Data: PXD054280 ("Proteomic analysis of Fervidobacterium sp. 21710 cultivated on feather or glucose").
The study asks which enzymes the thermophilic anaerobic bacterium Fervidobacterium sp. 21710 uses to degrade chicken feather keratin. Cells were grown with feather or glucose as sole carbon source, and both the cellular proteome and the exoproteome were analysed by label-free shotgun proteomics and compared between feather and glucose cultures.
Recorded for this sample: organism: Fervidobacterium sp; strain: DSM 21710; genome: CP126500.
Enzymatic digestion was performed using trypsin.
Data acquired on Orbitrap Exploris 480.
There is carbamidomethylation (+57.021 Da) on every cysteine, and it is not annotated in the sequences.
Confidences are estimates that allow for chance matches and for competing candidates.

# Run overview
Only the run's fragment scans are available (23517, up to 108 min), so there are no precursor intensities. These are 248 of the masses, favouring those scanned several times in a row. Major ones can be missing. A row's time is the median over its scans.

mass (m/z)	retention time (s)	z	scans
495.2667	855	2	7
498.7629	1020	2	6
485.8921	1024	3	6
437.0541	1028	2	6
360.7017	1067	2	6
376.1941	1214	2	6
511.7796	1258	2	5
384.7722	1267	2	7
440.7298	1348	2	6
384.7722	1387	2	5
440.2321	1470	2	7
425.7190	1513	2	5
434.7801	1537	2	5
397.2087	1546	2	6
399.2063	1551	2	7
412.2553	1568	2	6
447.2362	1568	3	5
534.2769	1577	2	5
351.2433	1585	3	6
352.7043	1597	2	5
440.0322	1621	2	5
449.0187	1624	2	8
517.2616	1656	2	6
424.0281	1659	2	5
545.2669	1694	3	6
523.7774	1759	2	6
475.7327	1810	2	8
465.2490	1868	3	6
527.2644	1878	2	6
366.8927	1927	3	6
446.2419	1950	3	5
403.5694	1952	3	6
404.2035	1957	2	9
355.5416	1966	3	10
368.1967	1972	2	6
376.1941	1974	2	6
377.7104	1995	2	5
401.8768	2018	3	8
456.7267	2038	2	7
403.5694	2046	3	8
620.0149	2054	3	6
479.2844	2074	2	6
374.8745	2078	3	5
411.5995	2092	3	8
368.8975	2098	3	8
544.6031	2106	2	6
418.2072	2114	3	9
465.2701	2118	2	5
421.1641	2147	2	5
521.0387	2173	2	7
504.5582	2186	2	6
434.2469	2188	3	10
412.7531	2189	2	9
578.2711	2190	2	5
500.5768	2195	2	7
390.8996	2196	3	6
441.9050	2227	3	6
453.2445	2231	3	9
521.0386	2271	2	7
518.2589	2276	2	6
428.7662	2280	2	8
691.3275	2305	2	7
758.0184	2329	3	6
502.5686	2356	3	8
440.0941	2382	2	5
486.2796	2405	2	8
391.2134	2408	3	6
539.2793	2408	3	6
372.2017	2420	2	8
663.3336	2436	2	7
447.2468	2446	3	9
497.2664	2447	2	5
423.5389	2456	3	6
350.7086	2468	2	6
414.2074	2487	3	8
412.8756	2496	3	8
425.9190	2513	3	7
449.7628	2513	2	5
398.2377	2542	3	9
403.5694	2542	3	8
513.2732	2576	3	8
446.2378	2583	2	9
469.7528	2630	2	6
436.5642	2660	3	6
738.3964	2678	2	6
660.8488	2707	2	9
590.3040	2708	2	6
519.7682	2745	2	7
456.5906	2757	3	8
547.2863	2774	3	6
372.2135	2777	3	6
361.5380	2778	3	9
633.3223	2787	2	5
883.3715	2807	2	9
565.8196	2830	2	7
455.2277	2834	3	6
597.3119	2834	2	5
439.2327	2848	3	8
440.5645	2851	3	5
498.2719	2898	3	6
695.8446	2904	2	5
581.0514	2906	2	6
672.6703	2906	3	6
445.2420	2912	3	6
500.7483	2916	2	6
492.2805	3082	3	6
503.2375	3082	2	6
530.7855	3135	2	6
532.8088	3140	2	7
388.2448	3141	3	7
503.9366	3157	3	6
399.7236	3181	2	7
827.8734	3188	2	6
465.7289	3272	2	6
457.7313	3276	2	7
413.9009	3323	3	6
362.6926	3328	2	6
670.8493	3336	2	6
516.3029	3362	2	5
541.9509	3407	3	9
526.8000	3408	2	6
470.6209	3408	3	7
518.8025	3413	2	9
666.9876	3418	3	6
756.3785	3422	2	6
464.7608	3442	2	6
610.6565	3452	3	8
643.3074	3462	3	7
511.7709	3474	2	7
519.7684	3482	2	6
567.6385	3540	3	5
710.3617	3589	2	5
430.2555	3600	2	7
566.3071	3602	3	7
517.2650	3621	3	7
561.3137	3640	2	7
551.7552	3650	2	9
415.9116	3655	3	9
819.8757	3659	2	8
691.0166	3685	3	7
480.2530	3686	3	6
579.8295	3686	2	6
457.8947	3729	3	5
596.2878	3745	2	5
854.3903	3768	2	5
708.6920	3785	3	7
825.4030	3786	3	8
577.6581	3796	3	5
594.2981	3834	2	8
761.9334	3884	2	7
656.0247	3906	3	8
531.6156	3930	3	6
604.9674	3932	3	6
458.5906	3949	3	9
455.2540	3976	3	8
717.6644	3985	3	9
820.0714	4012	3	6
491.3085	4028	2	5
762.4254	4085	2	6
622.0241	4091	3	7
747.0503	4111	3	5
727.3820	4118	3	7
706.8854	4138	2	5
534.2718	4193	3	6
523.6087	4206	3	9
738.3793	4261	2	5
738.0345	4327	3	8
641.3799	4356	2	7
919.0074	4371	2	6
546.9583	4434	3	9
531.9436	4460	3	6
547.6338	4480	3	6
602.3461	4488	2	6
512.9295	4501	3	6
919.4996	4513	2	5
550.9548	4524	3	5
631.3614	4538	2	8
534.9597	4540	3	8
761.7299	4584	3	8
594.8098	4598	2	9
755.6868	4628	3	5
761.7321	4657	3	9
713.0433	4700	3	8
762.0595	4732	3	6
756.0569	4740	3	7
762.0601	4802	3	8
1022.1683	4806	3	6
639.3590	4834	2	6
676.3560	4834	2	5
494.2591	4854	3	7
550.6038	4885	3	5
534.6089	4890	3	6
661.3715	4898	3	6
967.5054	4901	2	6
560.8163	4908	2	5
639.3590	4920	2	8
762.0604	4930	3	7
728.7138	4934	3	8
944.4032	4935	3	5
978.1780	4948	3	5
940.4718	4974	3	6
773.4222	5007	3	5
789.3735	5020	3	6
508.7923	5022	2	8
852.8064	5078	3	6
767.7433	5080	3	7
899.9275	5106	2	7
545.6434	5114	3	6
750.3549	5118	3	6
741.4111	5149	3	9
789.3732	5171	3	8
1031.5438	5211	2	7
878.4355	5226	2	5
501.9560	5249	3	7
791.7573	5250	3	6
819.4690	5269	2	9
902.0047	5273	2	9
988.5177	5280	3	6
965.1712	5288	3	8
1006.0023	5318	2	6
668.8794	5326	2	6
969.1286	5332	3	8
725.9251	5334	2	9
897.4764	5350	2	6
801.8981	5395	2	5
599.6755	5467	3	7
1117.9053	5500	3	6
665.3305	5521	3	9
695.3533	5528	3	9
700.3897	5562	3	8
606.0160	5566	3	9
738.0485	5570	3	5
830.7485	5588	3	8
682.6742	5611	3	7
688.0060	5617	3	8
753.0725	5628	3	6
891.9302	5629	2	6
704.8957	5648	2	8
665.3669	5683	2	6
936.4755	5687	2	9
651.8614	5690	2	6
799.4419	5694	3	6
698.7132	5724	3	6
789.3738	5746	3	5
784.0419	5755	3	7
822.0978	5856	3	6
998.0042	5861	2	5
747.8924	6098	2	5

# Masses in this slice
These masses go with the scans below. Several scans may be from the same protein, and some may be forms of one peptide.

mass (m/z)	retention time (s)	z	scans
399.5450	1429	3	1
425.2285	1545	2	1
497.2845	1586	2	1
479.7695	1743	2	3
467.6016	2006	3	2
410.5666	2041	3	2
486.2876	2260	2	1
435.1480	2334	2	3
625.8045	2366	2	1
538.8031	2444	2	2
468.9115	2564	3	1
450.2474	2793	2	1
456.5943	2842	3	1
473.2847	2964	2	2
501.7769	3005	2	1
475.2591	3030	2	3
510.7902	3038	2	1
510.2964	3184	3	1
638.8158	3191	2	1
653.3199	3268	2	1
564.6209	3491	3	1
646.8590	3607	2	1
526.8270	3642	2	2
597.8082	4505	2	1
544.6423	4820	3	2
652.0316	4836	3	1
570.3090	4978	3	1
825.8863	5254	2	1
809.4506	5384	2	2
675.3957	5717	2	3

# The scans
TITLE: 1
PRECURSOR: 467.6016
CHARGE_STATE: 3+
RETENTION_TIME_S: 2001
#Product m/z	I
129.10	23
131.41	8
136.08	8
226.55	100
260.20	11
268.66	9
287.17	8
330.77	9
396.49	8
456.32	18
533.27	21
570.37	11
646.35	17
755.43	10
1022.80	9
Explained peaks:
y2 +LK 260.20
y4 +PV 456.32
y5 +N 570.37
y7 +AN 755.43
b5 533.27
b6 +I 646.35
y1-H2O 129.10
Imm-Y 136.08
Possible identities:
1. SGKPYIANNPVLK (good)
Protein: ABC transporter substrate-binding protein (JM64_08915, A0A172T5B3, Fervidobacterium pennivorans)

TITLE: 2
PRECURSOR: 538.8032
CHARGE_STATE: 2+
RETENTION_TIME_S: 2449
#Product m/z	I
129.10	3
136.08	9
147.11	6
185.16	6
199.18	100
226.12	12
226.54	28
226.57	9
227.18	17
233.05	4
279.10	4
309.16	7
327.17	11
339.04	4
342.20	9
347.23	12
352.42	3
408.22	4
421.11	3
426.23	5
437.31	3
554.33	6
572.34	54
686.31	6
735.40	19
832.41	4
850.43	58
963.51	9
Explained peaks:
y1 +K 147.11
y3 +TV 347.23
y5 +PQ 572.34
y6 +Y 735.40
y7 +D 850.43
y8 +I 963.51
b2 +LI 227.18
b3 +D 342.20
y1-H2O 129.10
y5-H2O 554.33
y7-H2O 832.41
a2 199.18
int PQ 226.12
int DY 279.10
int PQT-H2O 309.16
int PQT 327.17
int PQTV 426.23
Imm-Y 136.08
Possible identities:
1. LIDYPQTVK (firm)
Protein: ABC transporter substrate-binding protein (ENU12_01360, A0A172T369, Fervidobacterium pennivorans)

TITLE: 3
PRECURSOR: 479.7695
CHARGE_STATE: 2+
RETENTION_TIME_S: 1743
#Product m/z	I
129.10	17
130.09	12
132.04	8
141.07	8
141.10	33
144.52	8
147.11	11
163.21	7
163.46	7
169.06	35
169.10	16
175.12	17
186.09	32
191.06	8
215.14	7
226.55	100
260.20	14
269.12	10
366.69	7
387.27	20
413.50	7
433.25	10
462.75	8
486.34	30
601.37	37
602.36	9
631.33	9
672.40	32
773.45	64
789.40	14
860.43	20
Explained peaks:
y1 +R 175.12
y3 +VL 387.27
y4 +V 486.34
y5 +D 601.37
y6 +A 672.40
y7 +T 773.45
b2 +GQ 186.09
b2-NH3 169.06
b3-H2O 269.12
Possible identities:
1. GQTADVVLR (firm)
Protein: ABC transporter substrate-binding protein (ENU12_01360, A0A172T369, Fervidobacterium pennivorans)

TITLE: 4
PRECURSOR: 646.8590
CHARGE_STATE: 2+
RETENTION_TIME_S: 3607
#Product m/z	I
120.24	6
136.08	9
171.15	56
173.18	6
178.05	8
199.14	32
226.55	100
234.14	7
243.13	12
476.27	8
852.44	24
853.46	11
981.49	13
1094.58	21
Explained peaks:
y2 +SK 234.14
y4 +EL 476.27
y7 +YNV 852.44
y8 +E 981.49
y9 +L 1094.58
b2 +VV 199.14
a2 171.15
int LE 243.13
Imm-Y 136.08
Possible identities:
1. VVLEYNVELSK (firm)
Protein: Peptidyl-prolyl cis-trans isomerase (ENT78_04185, A0A7V4NE31, Fervidobacterium pennivorans)

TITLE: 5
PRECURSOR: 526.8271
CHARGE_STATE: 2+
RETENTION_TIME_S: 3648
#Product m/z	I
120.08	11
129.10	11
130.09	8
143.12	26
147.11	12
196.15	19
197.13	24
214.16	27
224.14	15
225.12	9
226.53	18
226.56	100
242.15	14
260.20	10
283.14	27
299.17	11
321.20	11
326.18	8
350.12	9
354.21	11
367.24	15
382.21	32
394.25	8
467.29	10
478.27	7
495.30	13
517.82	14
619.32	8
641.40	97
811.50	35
Explained peaks:
y1 +K 147.11
y2 +L 260.20
y6 641.40
y6^2 321.20
y8 +GI 811.50
b2 +QL 242.15
b3 +G 299.17
y1-H2O 129.10
y1-NH3 130.09
b2-H2O 224.14
b2-NH3 225.12
b4-H2O 394.25
a2 214.16
precursor-H2O^2 517.82
int PAN 283.14
int PANV 382.21
int PANVL 495.30
Possible identities:
1. QLGIPANVLK (firm)
Protein: a variant or close relative of ABC transporter substrate-binding protein (ENU12_01360, A0A172T369, Fervidobacterium pennivorans)

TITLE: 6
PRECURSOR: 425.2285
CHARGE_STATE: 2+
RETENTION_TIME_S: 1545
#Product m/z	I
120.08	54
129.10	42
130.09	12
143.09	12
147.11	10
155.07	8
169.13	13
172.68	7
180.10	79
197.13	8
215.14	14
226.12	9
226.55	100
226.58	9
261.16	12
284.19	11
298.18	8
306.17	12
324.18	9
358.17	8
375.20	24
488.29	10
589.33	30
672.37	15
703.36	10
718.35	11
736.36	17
Explained peaks:
y1 +K 147.11
y2 +N 261.16
y3 +N 375.20
y4 +L 488.29
y5 +T 589.33
y6 +M[Oxidation] 736.36
y1-H2O 129.10
y1-NH3 130.09
y3-NH3 358.17
y6-CH4SO 672.37
y6-H2O 718.35
b2-CH4SO 197.13
b3-CH4SO 298.18
Possible identities:
1. LM[Oxidation]TLNNK (firm)
Protein: ABC transporter substrate-binding protein (JM64_08915, A0A172T5B3, Fervidobacterium pennivorans)

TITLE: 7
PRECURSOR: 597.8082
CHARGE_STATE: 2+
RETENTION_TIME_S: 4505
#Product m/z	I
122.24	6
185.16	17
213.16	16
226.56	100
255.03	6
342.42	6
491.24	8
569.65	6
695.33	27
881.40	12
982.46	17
Explained peaks:
y5 491.24
y7 +GF 695.33
y8 +W 881.40
y9 +T 982.46
b2 +IV 213.16
a2 185.16
Possible identities:
1. IVTWGFGAMGR (good)
Protein: Dihydrodipicolinate reductase (JM64_07205, A0A172T490, Fervidobacterium pennivorans)

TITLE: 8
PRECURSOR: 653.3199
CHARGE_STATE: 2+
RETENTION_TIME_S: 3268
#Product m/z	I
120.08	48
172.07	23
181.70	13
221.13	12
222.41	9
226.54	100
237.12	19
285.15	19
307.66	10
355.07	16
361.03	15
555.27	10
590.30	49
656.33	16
Explained peaks:
y2 +FA 237.12
b2 +NG 172.07
b3 +L 285.15
int PDKDVT 656.33
Imm-F 120.08
Possible identities:
1. NGLEPDKDVTFA (tentative)
Protein: a variant or close relative of ABC transporter substrate-binding protein (ENU12_01360, A0A172T369, Fervidobacterium pennivorans), if the peptide is right

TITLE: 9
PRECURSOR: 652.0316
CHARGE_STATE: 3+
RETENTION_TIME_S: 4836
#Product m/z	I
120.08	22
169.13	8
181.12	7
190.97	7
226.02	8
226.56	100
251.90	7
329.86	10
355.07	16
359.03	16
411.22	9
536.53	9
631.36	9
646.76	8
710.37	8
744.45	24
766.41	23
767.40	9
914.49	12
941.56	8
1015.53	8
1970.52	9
Explained peaks:
y3 +YTK 411.22
y7 766.41
b6 631.36
b7 +L 744.45
Imm-F 120.08
Possible identities:
1. KVNFAALPVTFGANLYTK (tentative)
Protein: ABC transporter substrate-binding protein (ENU12_01360, A0A172T369, Fervidobacterium pennivorans), if the peptide is right

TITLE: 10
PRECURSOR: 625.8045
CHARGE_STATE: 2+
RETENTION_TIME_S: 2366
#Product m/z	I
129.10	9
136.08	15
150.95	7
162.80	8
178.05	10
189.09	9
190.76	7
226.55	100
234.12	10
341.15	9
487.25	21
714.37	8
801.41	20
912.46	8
Explained peaks:
y4 487.25
y6 +LN 714.37
y7 +S 801.41
b2 +ST 189.09
y1-H2O 129.10
int PDQ 341.15
Possible identities:
1. STNFSLNPDQK (good)
Protein: Iron-sulfur cluster carrier protein (JM64_04265, A0A172T2T2, Fervidobacterium pennivorans)

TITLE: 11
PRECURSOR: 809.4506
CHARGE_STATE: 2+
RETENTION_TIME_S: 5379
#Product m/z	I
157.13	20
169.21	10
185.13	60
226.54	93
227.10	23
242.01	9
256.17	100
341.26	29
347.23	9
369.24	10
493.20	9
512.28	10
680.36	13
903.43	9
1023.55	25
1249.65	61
Explained peaks:
y3 +LSK 347.23
y6 +TMT 680.36
y9 +PFV 1023.55
y9^2 512.28
y11 +PE 1249.65
b2 +IA 185.13
b3 +A 256.17
a2 157.13
int PE 227.10
Possible identities:
1. IAAIPEPFVTMTLSK (good)
Protein: ABC transporter substrate-binding protein (ENU12_01360, A0A172T369, Fervidobacterium pennivorans)

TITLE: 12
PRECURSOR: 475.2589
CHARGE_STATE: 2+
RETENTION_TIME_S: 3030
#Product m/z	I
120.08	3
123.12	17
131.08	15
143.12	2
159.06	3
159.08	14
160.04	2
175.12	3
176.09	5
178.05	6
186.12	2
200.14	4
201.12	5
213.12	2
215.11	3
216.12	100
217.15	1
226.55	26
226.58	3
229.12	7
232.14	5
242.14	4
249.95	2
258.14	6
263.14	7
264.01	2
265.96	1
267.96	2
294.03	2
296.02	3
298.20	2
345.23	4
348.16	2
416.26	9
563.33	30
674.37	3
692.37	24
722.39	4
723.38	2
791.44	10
Explained peaks:
y1 +R 175.12
y2 +G 232.14
y3 +I 345.23
y4 +A 416.26
y5 +F 563.33
y6 +E 692.37
y7 +V 791.44
b2 +SA 159.08
b3 +V 258.14
y2-NH3 215.11
y6-H2O 674.37
a2 131.08
int EFA 348.16
Imm-F 120.08
Possible identities:
1. SAVEFAIGR (firm)
Protein: PmbA-related protein (JM64_06765, A0A172T3Z0, Fervidobacterium pennivorans)

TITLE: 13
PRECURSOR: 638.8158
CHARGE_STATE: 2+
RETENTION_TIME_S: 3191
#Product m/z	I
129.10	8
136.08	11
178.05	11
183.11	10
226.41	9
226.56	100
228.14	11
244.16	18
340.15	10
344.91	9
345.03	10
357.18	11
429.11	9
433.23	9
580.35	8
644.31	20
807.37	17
Explained peaks:
y2 +PK 244.16
y6 644.31
y7 +Y 807.37
b2 +LN 228.14
b3 +E 357.18
y1-H2O 129.10
b3-NH3 340.15
Imm-Y 136.08
Possible identities:
1. LNELYPDGMPK (firm)
Protein: ABC transporter substrate-binding protein (ENU12_01360, A0A172T369, Fervidobacterium pennivorans)

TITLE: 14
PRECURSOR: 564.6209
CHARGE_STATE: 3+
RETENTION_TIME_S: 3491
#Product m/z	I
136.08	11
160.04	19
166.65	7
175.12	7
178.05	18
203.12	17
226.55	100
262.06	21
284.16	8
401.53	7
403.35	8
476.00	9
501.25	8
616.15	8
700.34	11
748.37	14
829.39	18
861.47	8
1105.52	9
Explained peaks:
y1 +R 175.12
y3 +YY 501.25
y5 +AQ 700.34
y6 +E 829.39
y8 +YI 1105.52
a2 203.12
Imm-Y 136.08
Possible identities:
1. MVDKLYIEAQYYR (good)
Protein: Uncharacterized protein (ENT72_02620, A0A172T4C1, Fervidobacterium pennivorans)

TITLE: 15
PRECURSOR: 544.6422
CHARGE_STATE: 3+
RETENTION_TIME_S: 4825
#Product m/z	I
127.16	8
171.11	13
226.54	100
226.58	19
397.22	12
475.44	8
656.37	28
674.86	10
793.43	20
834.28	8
Explained peaks:
y6 656.37
y7 +H 793.43
y7^2 397.22
y12^2 674.86
b2 +IG 171.11
Possible identities:
1. IGLLDVDIHGPDIVR (good)
Protein: Iron-sulfur cluster carrier protein (JM64_04265, A0A172T2T2, Fervidobacterium pennivorans)

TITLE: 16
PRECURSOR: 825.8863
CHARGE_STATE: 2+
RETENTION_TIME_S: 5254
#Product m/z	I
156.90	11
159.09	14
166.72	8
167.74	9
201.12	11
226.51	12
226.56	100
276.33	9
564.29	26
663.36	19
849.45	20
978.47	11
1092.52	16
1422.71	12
Explained peaks:
y5 564.29
y6 +V 663.36
y8 +EW 978.47
y9 +N 1092.52
a2 201.12
Imm-W 159.09
Possible identities:
1. EVSGWNEWVGAFNR (good)
Protein: ABC transporter substrate-binding protein (JM64_08915, A0A172T5B3, Fervidobacterium pennivorans)

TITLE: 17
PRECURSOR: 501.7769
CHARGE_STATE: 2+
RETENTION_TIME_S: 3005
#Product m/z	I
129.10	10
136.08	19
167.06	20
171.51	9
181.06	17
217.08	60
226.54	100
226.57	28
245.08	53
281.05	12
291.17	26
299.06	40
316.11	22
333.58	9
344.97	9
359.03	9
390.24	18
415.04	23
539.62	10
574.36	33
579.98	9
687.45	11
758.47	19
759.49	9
Explained peaks:
y3 +GSK 291.17
y4 +V 390.24
y6 +AL 574.36
y7 +L 687.45
y8 +A 758.47
b2 +DE 245.08
b3 +A 316.11
y1-H2O 129.10
a2 217.08
Possible identities:
1. DEALALVGSK (firm)
Protein: PmbA-related protein (JM64_06765, A0A172T3Z0, Fervidobacterium pennivorans)

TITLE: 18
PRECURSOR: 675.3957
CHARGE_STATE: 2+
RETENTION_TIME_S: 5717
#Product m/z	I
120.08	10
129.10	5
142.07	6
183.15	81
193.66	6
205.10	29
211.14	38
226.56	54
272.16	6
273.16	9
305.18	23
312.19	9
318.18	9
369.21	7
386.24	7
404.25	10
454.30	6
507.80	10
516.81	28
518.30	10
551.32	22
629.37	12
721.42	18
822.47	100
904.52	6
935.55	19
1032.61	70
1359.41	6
Explained peaks:
y3 +TGK 305.18
y4 +V 404.25
y5 +F 551.32
y7 +GL 721.42
y8 +T 822.47
y9 +I 935.55
y10 +P 1032.61
y10^2 516.81
b2 +FG 205.10
b3 +I 318.18
b6 +PIT 629.37
y1-H2O 129.10
y4-H2O 386.24
y10-H2O^2 507.80
int IP-CO 183.15
int IP 211.14
int ITG 272.16
int PIT 312.19
Imm-F 120.08
Possible identities:
1. FGIPITGLFVTGK (tentative)
2. FGIPITGIFVTGK (tentative)
Leucine and isoleucine cannot be told apart here.
Protein: ABC transporter substrate-binding protein (ENU12_01360, A0A172T369, Fervidobacterium pennivorans)

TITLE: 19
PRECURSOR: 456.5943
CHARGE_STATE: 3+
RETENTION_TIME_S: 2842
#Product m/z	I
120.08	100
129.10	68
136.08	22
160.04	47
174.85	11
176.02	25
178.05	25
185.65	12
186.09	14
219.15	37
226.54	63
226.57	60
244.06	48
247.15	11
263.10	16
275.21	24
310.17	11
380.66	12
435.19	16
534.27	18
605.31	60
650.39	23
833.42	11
Explained peaks:
y2 +KK 275.21
y5 +DFL 650.39
b4 534.27
b5 +A 605.31
b7 +ID 833.42
y1-H2O 129.10
Imm-F 120.08
Imm-Y 136.08
Possible identities:
1. YRDVAIDFLKK (firm)
Protein: ABC transporter substrate-binding protein (JM64_08915, A0A172T5B3, Fervidobacterium pennivorans)

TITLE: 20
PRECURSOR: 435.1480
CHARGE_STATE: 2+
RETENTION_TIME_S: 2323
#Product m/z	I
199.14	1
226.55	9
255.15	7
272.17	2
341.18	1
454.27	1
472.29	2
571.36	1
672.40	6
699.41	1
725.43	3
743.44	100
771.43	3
Explained peaks: no assignments
Possible identities: no confident match

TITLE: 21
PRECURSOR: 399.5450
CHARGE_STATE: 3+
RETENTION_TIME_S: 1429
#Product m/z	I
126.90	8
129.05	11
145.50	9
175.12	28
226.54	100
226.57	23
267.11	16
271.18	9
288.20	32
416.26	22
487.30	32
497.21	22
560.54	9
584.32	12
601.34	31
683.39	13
Explained peaks:
y1 +R 175.12
y2 +L 288.20
y3 +Q 416.26
y4 +A 487.30
y5 +N 601.34
b4 497.21
y2-NH3 271.18
y5-NH3 584.32
y6-NH3 683.39
int EH 267.11
Possible identities:
1. MEHVVNAQLR (firm)
Protein: Large ribosomal subunit protein bL25 (rplY, A0A172T1Z0, Fervidobacterium pennivorans)

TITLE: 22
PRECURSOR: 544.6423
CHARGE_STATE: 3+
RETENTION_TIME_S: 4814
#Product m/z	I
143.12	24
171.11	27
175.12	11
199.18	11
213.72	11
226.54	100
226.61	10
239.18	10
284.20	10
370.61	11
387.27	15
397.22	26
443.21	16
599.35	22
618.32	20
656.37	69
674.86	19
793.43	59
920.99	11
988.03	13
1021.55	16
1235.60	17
The same precursor as scan 15 and at about the same time. Recurring here: that scan's b2, y6, y7, y7^2 and y12^2.
Explained peaks:
y1 +R 175.12
y3 +IV 387.27
y5 +PD 599.35
y6 +G 656.37
y7 +H 793.43
y7^2 397.22
y9 +DI 1021.55
y11^2 +DV 618.32
y12^2 +L 674.86
b2 +IG 171.11
b3 +L 284.20
a2 143.12
int LDVD 443.21
Possible identities:
1. IGLLDVDIHGPDIVR (firm)
Protein: Iron-sulfur cluster carrier protein (JM64_04265, A0A172T2T2, Fervidobacterium pennivorans)

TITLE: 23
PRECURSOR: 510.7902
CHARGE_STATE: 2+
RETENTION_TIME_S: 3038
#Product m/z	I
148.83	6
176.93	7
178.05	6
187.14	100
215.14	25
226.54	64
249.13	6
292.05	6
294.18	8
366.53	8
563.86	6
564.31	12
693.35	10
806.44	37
Explained peaks:
y2 +FK 294.18
y5 +NGV 564.31
y6 +E 693.35
y7 +I 806.44
b2 +TI 215.14
a2 187.14
Possible identities:
1. TIIENGVFK (firm)
Protein: PmbA-related protein (JM64_06765, A0A172T3Z0, Fervidobacterium pennivorans)

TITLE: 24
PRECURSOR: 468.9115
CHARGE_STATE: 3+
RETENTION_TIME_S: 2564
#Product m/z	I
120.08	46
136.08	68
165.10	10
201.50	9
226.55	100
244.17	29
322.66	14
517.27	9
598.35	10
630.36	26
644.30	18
Explained peaks:
y2 +PK 244.17
y6 644.30
y6^2 322.66
b5 598.35
Imm-Y 136.08
Possible identities:
1. KLNELYPDGMPK (good)
Protein: ABC transporter substrate-binding protein (ENU12_01360, A0A172T369, Fervidobacterium pennivorans)

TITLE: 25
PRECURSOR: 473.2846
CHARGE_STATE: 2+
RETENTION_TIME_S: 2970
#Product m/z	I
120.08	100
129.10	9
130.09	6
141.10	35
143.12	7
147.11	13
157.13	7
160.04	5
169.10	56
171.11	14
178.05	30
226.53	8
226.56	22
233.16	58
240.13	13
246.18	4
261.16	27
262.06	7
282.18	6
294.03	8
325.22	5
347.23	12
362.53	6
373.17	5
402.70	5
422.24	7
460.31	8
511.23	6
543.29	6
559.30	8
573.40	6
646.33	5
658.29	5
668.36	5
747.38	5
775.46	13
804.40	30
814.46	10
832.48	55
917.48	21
Explained peaks:
y1 +K 147.11
y2 +V 246.18
y3 +T 347.23
y4 +L 460.31
y5 +I 573.40
y7 +SD 775.46
y8 +G 832.48
b2 +IG 171.11
b4 +SD 373.17
y1-H2O 129.10
y1-NH3 130.09
y8-H2O 814.46
b3-H2O 240.13
a2 143.12
Possible identities:
1. IGSDILTVK (firm)
Protein: PmbA-related protein (JM64_06765, A0A172T3Z0, Fervidobacterium pennivorans)

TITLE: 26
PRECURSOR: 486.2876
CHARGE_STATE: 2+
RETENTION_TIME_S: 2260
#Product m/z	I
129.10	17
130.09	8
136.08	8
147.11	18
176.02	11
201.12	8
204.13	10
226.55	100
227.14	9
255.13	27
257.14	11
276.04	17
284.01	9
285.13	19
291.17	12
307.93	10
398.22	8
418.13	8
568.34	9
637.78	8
Explained peaks:
y1 +K 147.11
y2 +G 204.13
y3 +S 291.17
b2 +HF 285.13
b3 +I 398.22
y1-H2O 129.10
y1-NH3 130.09
a2 257.14
Possible identities:
1. HFIAVLSGK (good)
Protein: Iron-sulfur cluster carrier protein (JM64_04265, A0A172T2T2, Fervidobacterium pennivorans)

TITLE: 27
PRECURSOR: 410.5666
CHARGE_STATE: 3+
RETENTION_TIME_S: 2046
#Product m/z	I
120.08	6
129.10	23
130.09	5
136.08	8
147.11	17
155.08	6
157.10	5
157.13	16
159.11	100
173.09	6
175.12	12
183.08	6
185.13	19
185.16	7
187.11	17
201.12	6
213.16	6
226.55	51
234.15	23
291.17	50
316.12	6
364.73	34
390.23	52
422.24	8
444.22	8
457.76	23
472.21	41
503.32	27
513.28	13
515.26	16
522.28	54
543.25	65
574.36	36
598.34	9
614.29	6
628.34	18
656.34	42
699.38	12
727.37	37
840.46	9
Relative to scan 17, the neutral mass is about 227.14 Da heavier. Recurring here: scan 17's y3, y4 and y6. Moved by the same mass: scan 17's b2 to 472.21 (b4 here), b3 to 543.25 (b5 here).
Explained peaks:
y1 +K 147.11
y2 +S 234.15
y3 +G 291.17
y4 +V 390.23
y5 +L 503.32
y6 +A 574.36
b4 472.21
b5 +A 543.25
b6 +L 656.34
b7 +A 727.37
b8 +L 840.46
y1-H2O 129.10
y1-NH3 130.09
y4-NH3^2 187.11
a4 444.22
a5 515.26
a6 628.34
a7 699.38
int VG 157.10
int AL-CO 157.13
int AL 185.13
int LV-CO 185.16
int LV 213.16
int DEA 316.12
Possible identities:
1. ARDEALALVGSK (firm)
Protein: PmbA-related protein (JM64_06765, A0A172T3Z0, Fervidobacterium pennivorans)

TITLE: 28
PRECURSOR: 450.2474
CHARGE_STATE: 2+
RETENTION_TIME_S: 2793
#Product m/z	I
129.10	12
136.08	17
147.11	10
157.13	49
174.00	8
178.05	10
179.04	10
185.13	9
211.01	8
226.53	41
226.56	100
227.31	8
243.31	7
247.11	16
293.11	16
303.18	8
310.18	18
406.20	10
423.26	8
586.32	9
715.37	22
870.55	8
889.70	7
Explained peaks:
y1 +K 147.11
y2 +Y 310.18
y3 +L 423.26
y4 +Y 586.32
y5 +E 715.37
b2 +AL 185.13
y1-H2O 129.10
a2 157.13
int LEY 406.20
Imm-Y 136.08
Possible identities:
1. ALEYLYK (firm)
Protein: Peptidyl-prolyl cis-trans isomerase (ENT78_04185, A0A7V4NE31, Fervidobacterium pennivorans)

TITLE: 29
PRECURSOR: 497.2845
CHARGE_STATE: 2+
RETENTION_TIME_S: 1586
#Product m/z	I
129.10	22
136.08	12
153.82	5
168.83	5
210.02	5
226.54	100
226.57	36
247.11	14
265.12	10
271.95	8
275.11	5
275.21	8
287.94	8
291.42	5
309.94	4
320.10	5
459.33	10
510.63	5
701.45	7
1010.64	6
Explained peaks:
y2 +KK 275.21
y4 +AI 459.33
y6 +EL 701.45
y1-H2O 129.10
a2 265.12
Imm-Y 136.08
Possible identities:
1. EYELAIKK (good)
Protein: Peptidyl-prolyl cis-trans isomerase (ENT78_04185, A0A7V4NE31, Fervidobacterium pennivorans)

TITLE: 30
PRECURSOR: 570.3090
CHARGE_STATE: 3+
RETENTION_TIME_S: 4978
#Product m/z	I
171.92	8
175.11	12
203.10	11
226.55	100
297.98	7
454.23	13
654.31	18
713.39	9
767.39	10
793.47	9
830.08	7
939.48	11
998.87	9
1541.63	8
Explained peaks:
y4 454.23
y6 +AE 654.31
y7 +L 767.39
y9 +TA 939.48
b2 +TT 203.10
a2 175.11
Possible identities:
1. TTVAVNLATALAESGYK (good)
Protein: Iron-sulfur cluster carrier protein (JM64_04265, A0A172T2T2, Fervidobacterium pennivorans)

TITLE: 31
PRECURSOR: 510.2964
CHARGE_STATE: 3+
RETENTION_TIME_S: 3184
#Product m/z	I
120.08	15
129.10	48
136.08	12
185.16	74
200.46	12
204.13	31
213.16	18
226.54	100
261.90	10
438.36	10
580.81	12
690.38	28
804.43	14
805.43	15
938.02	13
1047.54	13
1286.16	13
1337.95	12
Explained peaks:
y2 +GK 204.13
y6 690.38
y7 +N 804.43
y9 +DK 1047.54
y10^2 +I 580.81
b2 +LV 213.16
y1-H2O 129.10
a2 185.16
Imm-F 120.08
y7+i 805.43
Possible identities:
1. LVGVIDKNPEFIGK (good)
Protein: Dihydrodipicolinate reductase (JM64_07205, A0A172T490, Fervidobacterium pennivorans)

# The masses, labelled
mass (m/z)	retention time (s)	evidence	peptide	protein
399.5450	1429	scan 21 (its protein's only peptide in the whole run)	MEHVVNAQLR	rplY (rests on one peptide)
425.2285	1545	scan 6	LM[Oxidation]TLNNK	ABC transporter substrate-binding protein (A0A172T5B3)
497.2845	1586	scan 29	EYELAIKK	Peptidyl-prolyl cis-trans isomerase (A0A7V4NE31)
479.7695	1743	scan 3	GQTADVVLR	ABC transporter substrate-binding protein (A0A172T369)
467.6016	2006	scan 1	SGKPYIANNPVLK	ABC transporter substrate-binding protein (A0A172T5B3)
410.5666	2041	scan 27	ARDEALALVGSK	PmbA-related protein (A0A172T3Z0)
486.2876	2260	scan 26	HFIAVLSGK	Iron-sulfur cluster carrier protein (A0A172T2T2)
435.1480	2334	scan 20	unknown	-
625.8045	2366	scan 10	STNFSLNPDQK	Iron-sulfur cluster carrier protein (A0A172T2T2)
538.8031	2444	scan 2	LIDYPQTVK	ABC transporter substrate-binding protein (A0A172T369)
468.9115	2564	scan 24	KLNELYPDGMPK	ABC transporter substrate-binding protein (A0A172T369)
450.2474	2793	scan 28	ALEYLYK	Peptidyl-prolyl cis-trans isomerase (A0A7V4NE31)
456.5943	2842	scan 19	YRDVAIDFLKK	ABC transporter substrate-binding protein (A0A172T5B3)
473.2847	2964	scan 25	IGSDILTVK	PmbA-related protein (A0A172T3Z0)
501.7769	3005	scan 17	DEALALVGSK	PmbA-related protein (A0A172T3Z0)
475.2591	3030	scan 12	SAVEFAIGR	PmbA-related protein (A0A172T3Z0)
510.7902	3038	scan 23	TIIENGVFK	PmbA-related protein (A0A172T3Z0)
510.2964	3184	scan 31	LVGVIDKNPEFIGK	Dihydrodipicolinate reductase (A0A172T490)
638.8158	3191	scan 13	LNELYPDGMPK	ABC transporter substrate-binding protein (A0A172T369)
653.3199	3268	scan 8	NGLEPDKDVTFA (uncertain)	a variant or close relative of ABC transporter substrate-binding protein (A0A172T369), if the peptide is right
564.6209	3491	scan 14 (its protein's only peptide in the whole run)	MVDKLYIEAQYYR	Uncharacterized protein (A0A172T4C1) (rests on one peptide)
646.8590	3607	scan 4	VVLEYNVELSK	Peptidyl-prolyl cis-trans isomerase (A0A7V4NE31)
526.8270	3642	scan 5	QLGIPANVLK	a variant or close relative of ABC transporter substrate-binding protein (A0A172T369)
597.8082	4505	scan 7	IVTWGFGAMGR	Dihydrodipicolinate reductase (A0A172T490)
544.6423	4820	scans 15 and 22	IGLLDVDIHGPDIVR	Iron-sulfur cluster carrier protein (A0A172T2T2)
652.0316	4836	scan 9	KVNFAALPVTFGANLYTK (uncertain)	ABC transporter substrate-binding protein (A0A172T369), if the peptide is right
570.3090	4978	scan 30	TTVAVNLATALAESGYK	Iron-sulfur cluster carrier protein (A0A172T2T2)
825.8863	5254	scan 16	EVSGWNEWVGAFNR	ABC transporter substrate-binding protein (A0A172T5B3)
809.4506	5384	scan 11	IAAIPEPFVTMTLSK	ABC transporter substrate-binding protein (A0A172T369)
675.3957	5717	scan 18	FGIPITGLFVTGK (I or L uncertain)	ABC transporter substrate-binding protein (A0A172T369)

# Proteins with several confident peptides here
- Scans 1, 6, 16 and 19: 4 peptides of ABC transporter substrate-binding protein (JM64_08915, A0A172T5B3, Fervidobacterium pennivorans). These scans cover residues 124-130, 209-221, 238-251 and 309-319 of its 419 residues.
- Scans 2, 3, 5, 11, 13, 18 and 24: 7 peptides of ABC transporter substrate-binding protein (ENU12_01360, A0A172T369, Fervidobacterium pennivorans) or of its close relatives. Scans 8 and 9 may belong here too.
- Scans 4, 28 and 29: 3 peptides of Peptidyl-prolyl cis-trans isomerase (ENT78_04185, A0A7V4NE31, Fervidobacterium pennivorans). These scans cover residues 322-329, 353-363 and 403-409 of its 440 residues.
- Scans 7 and 31: 2 peptides of Dihydrodipicolinate reductase (JM64_07205, A0A172T490, Fervidobacterium pennivorans). These scans cover residues 3-13 and 27-40 of its 336 residues.
- Scans 10, 15, 22, 26 and 30: 4 peptides of Iron-sulfur cluster carrier protein (JM64_04265, A0A172T2T2, Fervidobacterium pennivorans). These scans cover residues 2-12, 22-30 and 36-67 of its 268 residues.
- Scans 12, 17, 23, 25 and 27: 5 peptides of PmbA-related protein (JM64_06765, A0A172T3Z0, Fervidobacterium pennivorans). These scans cover residues 182-190, 204-215, 262-270 and 295-303 of its 435 residues.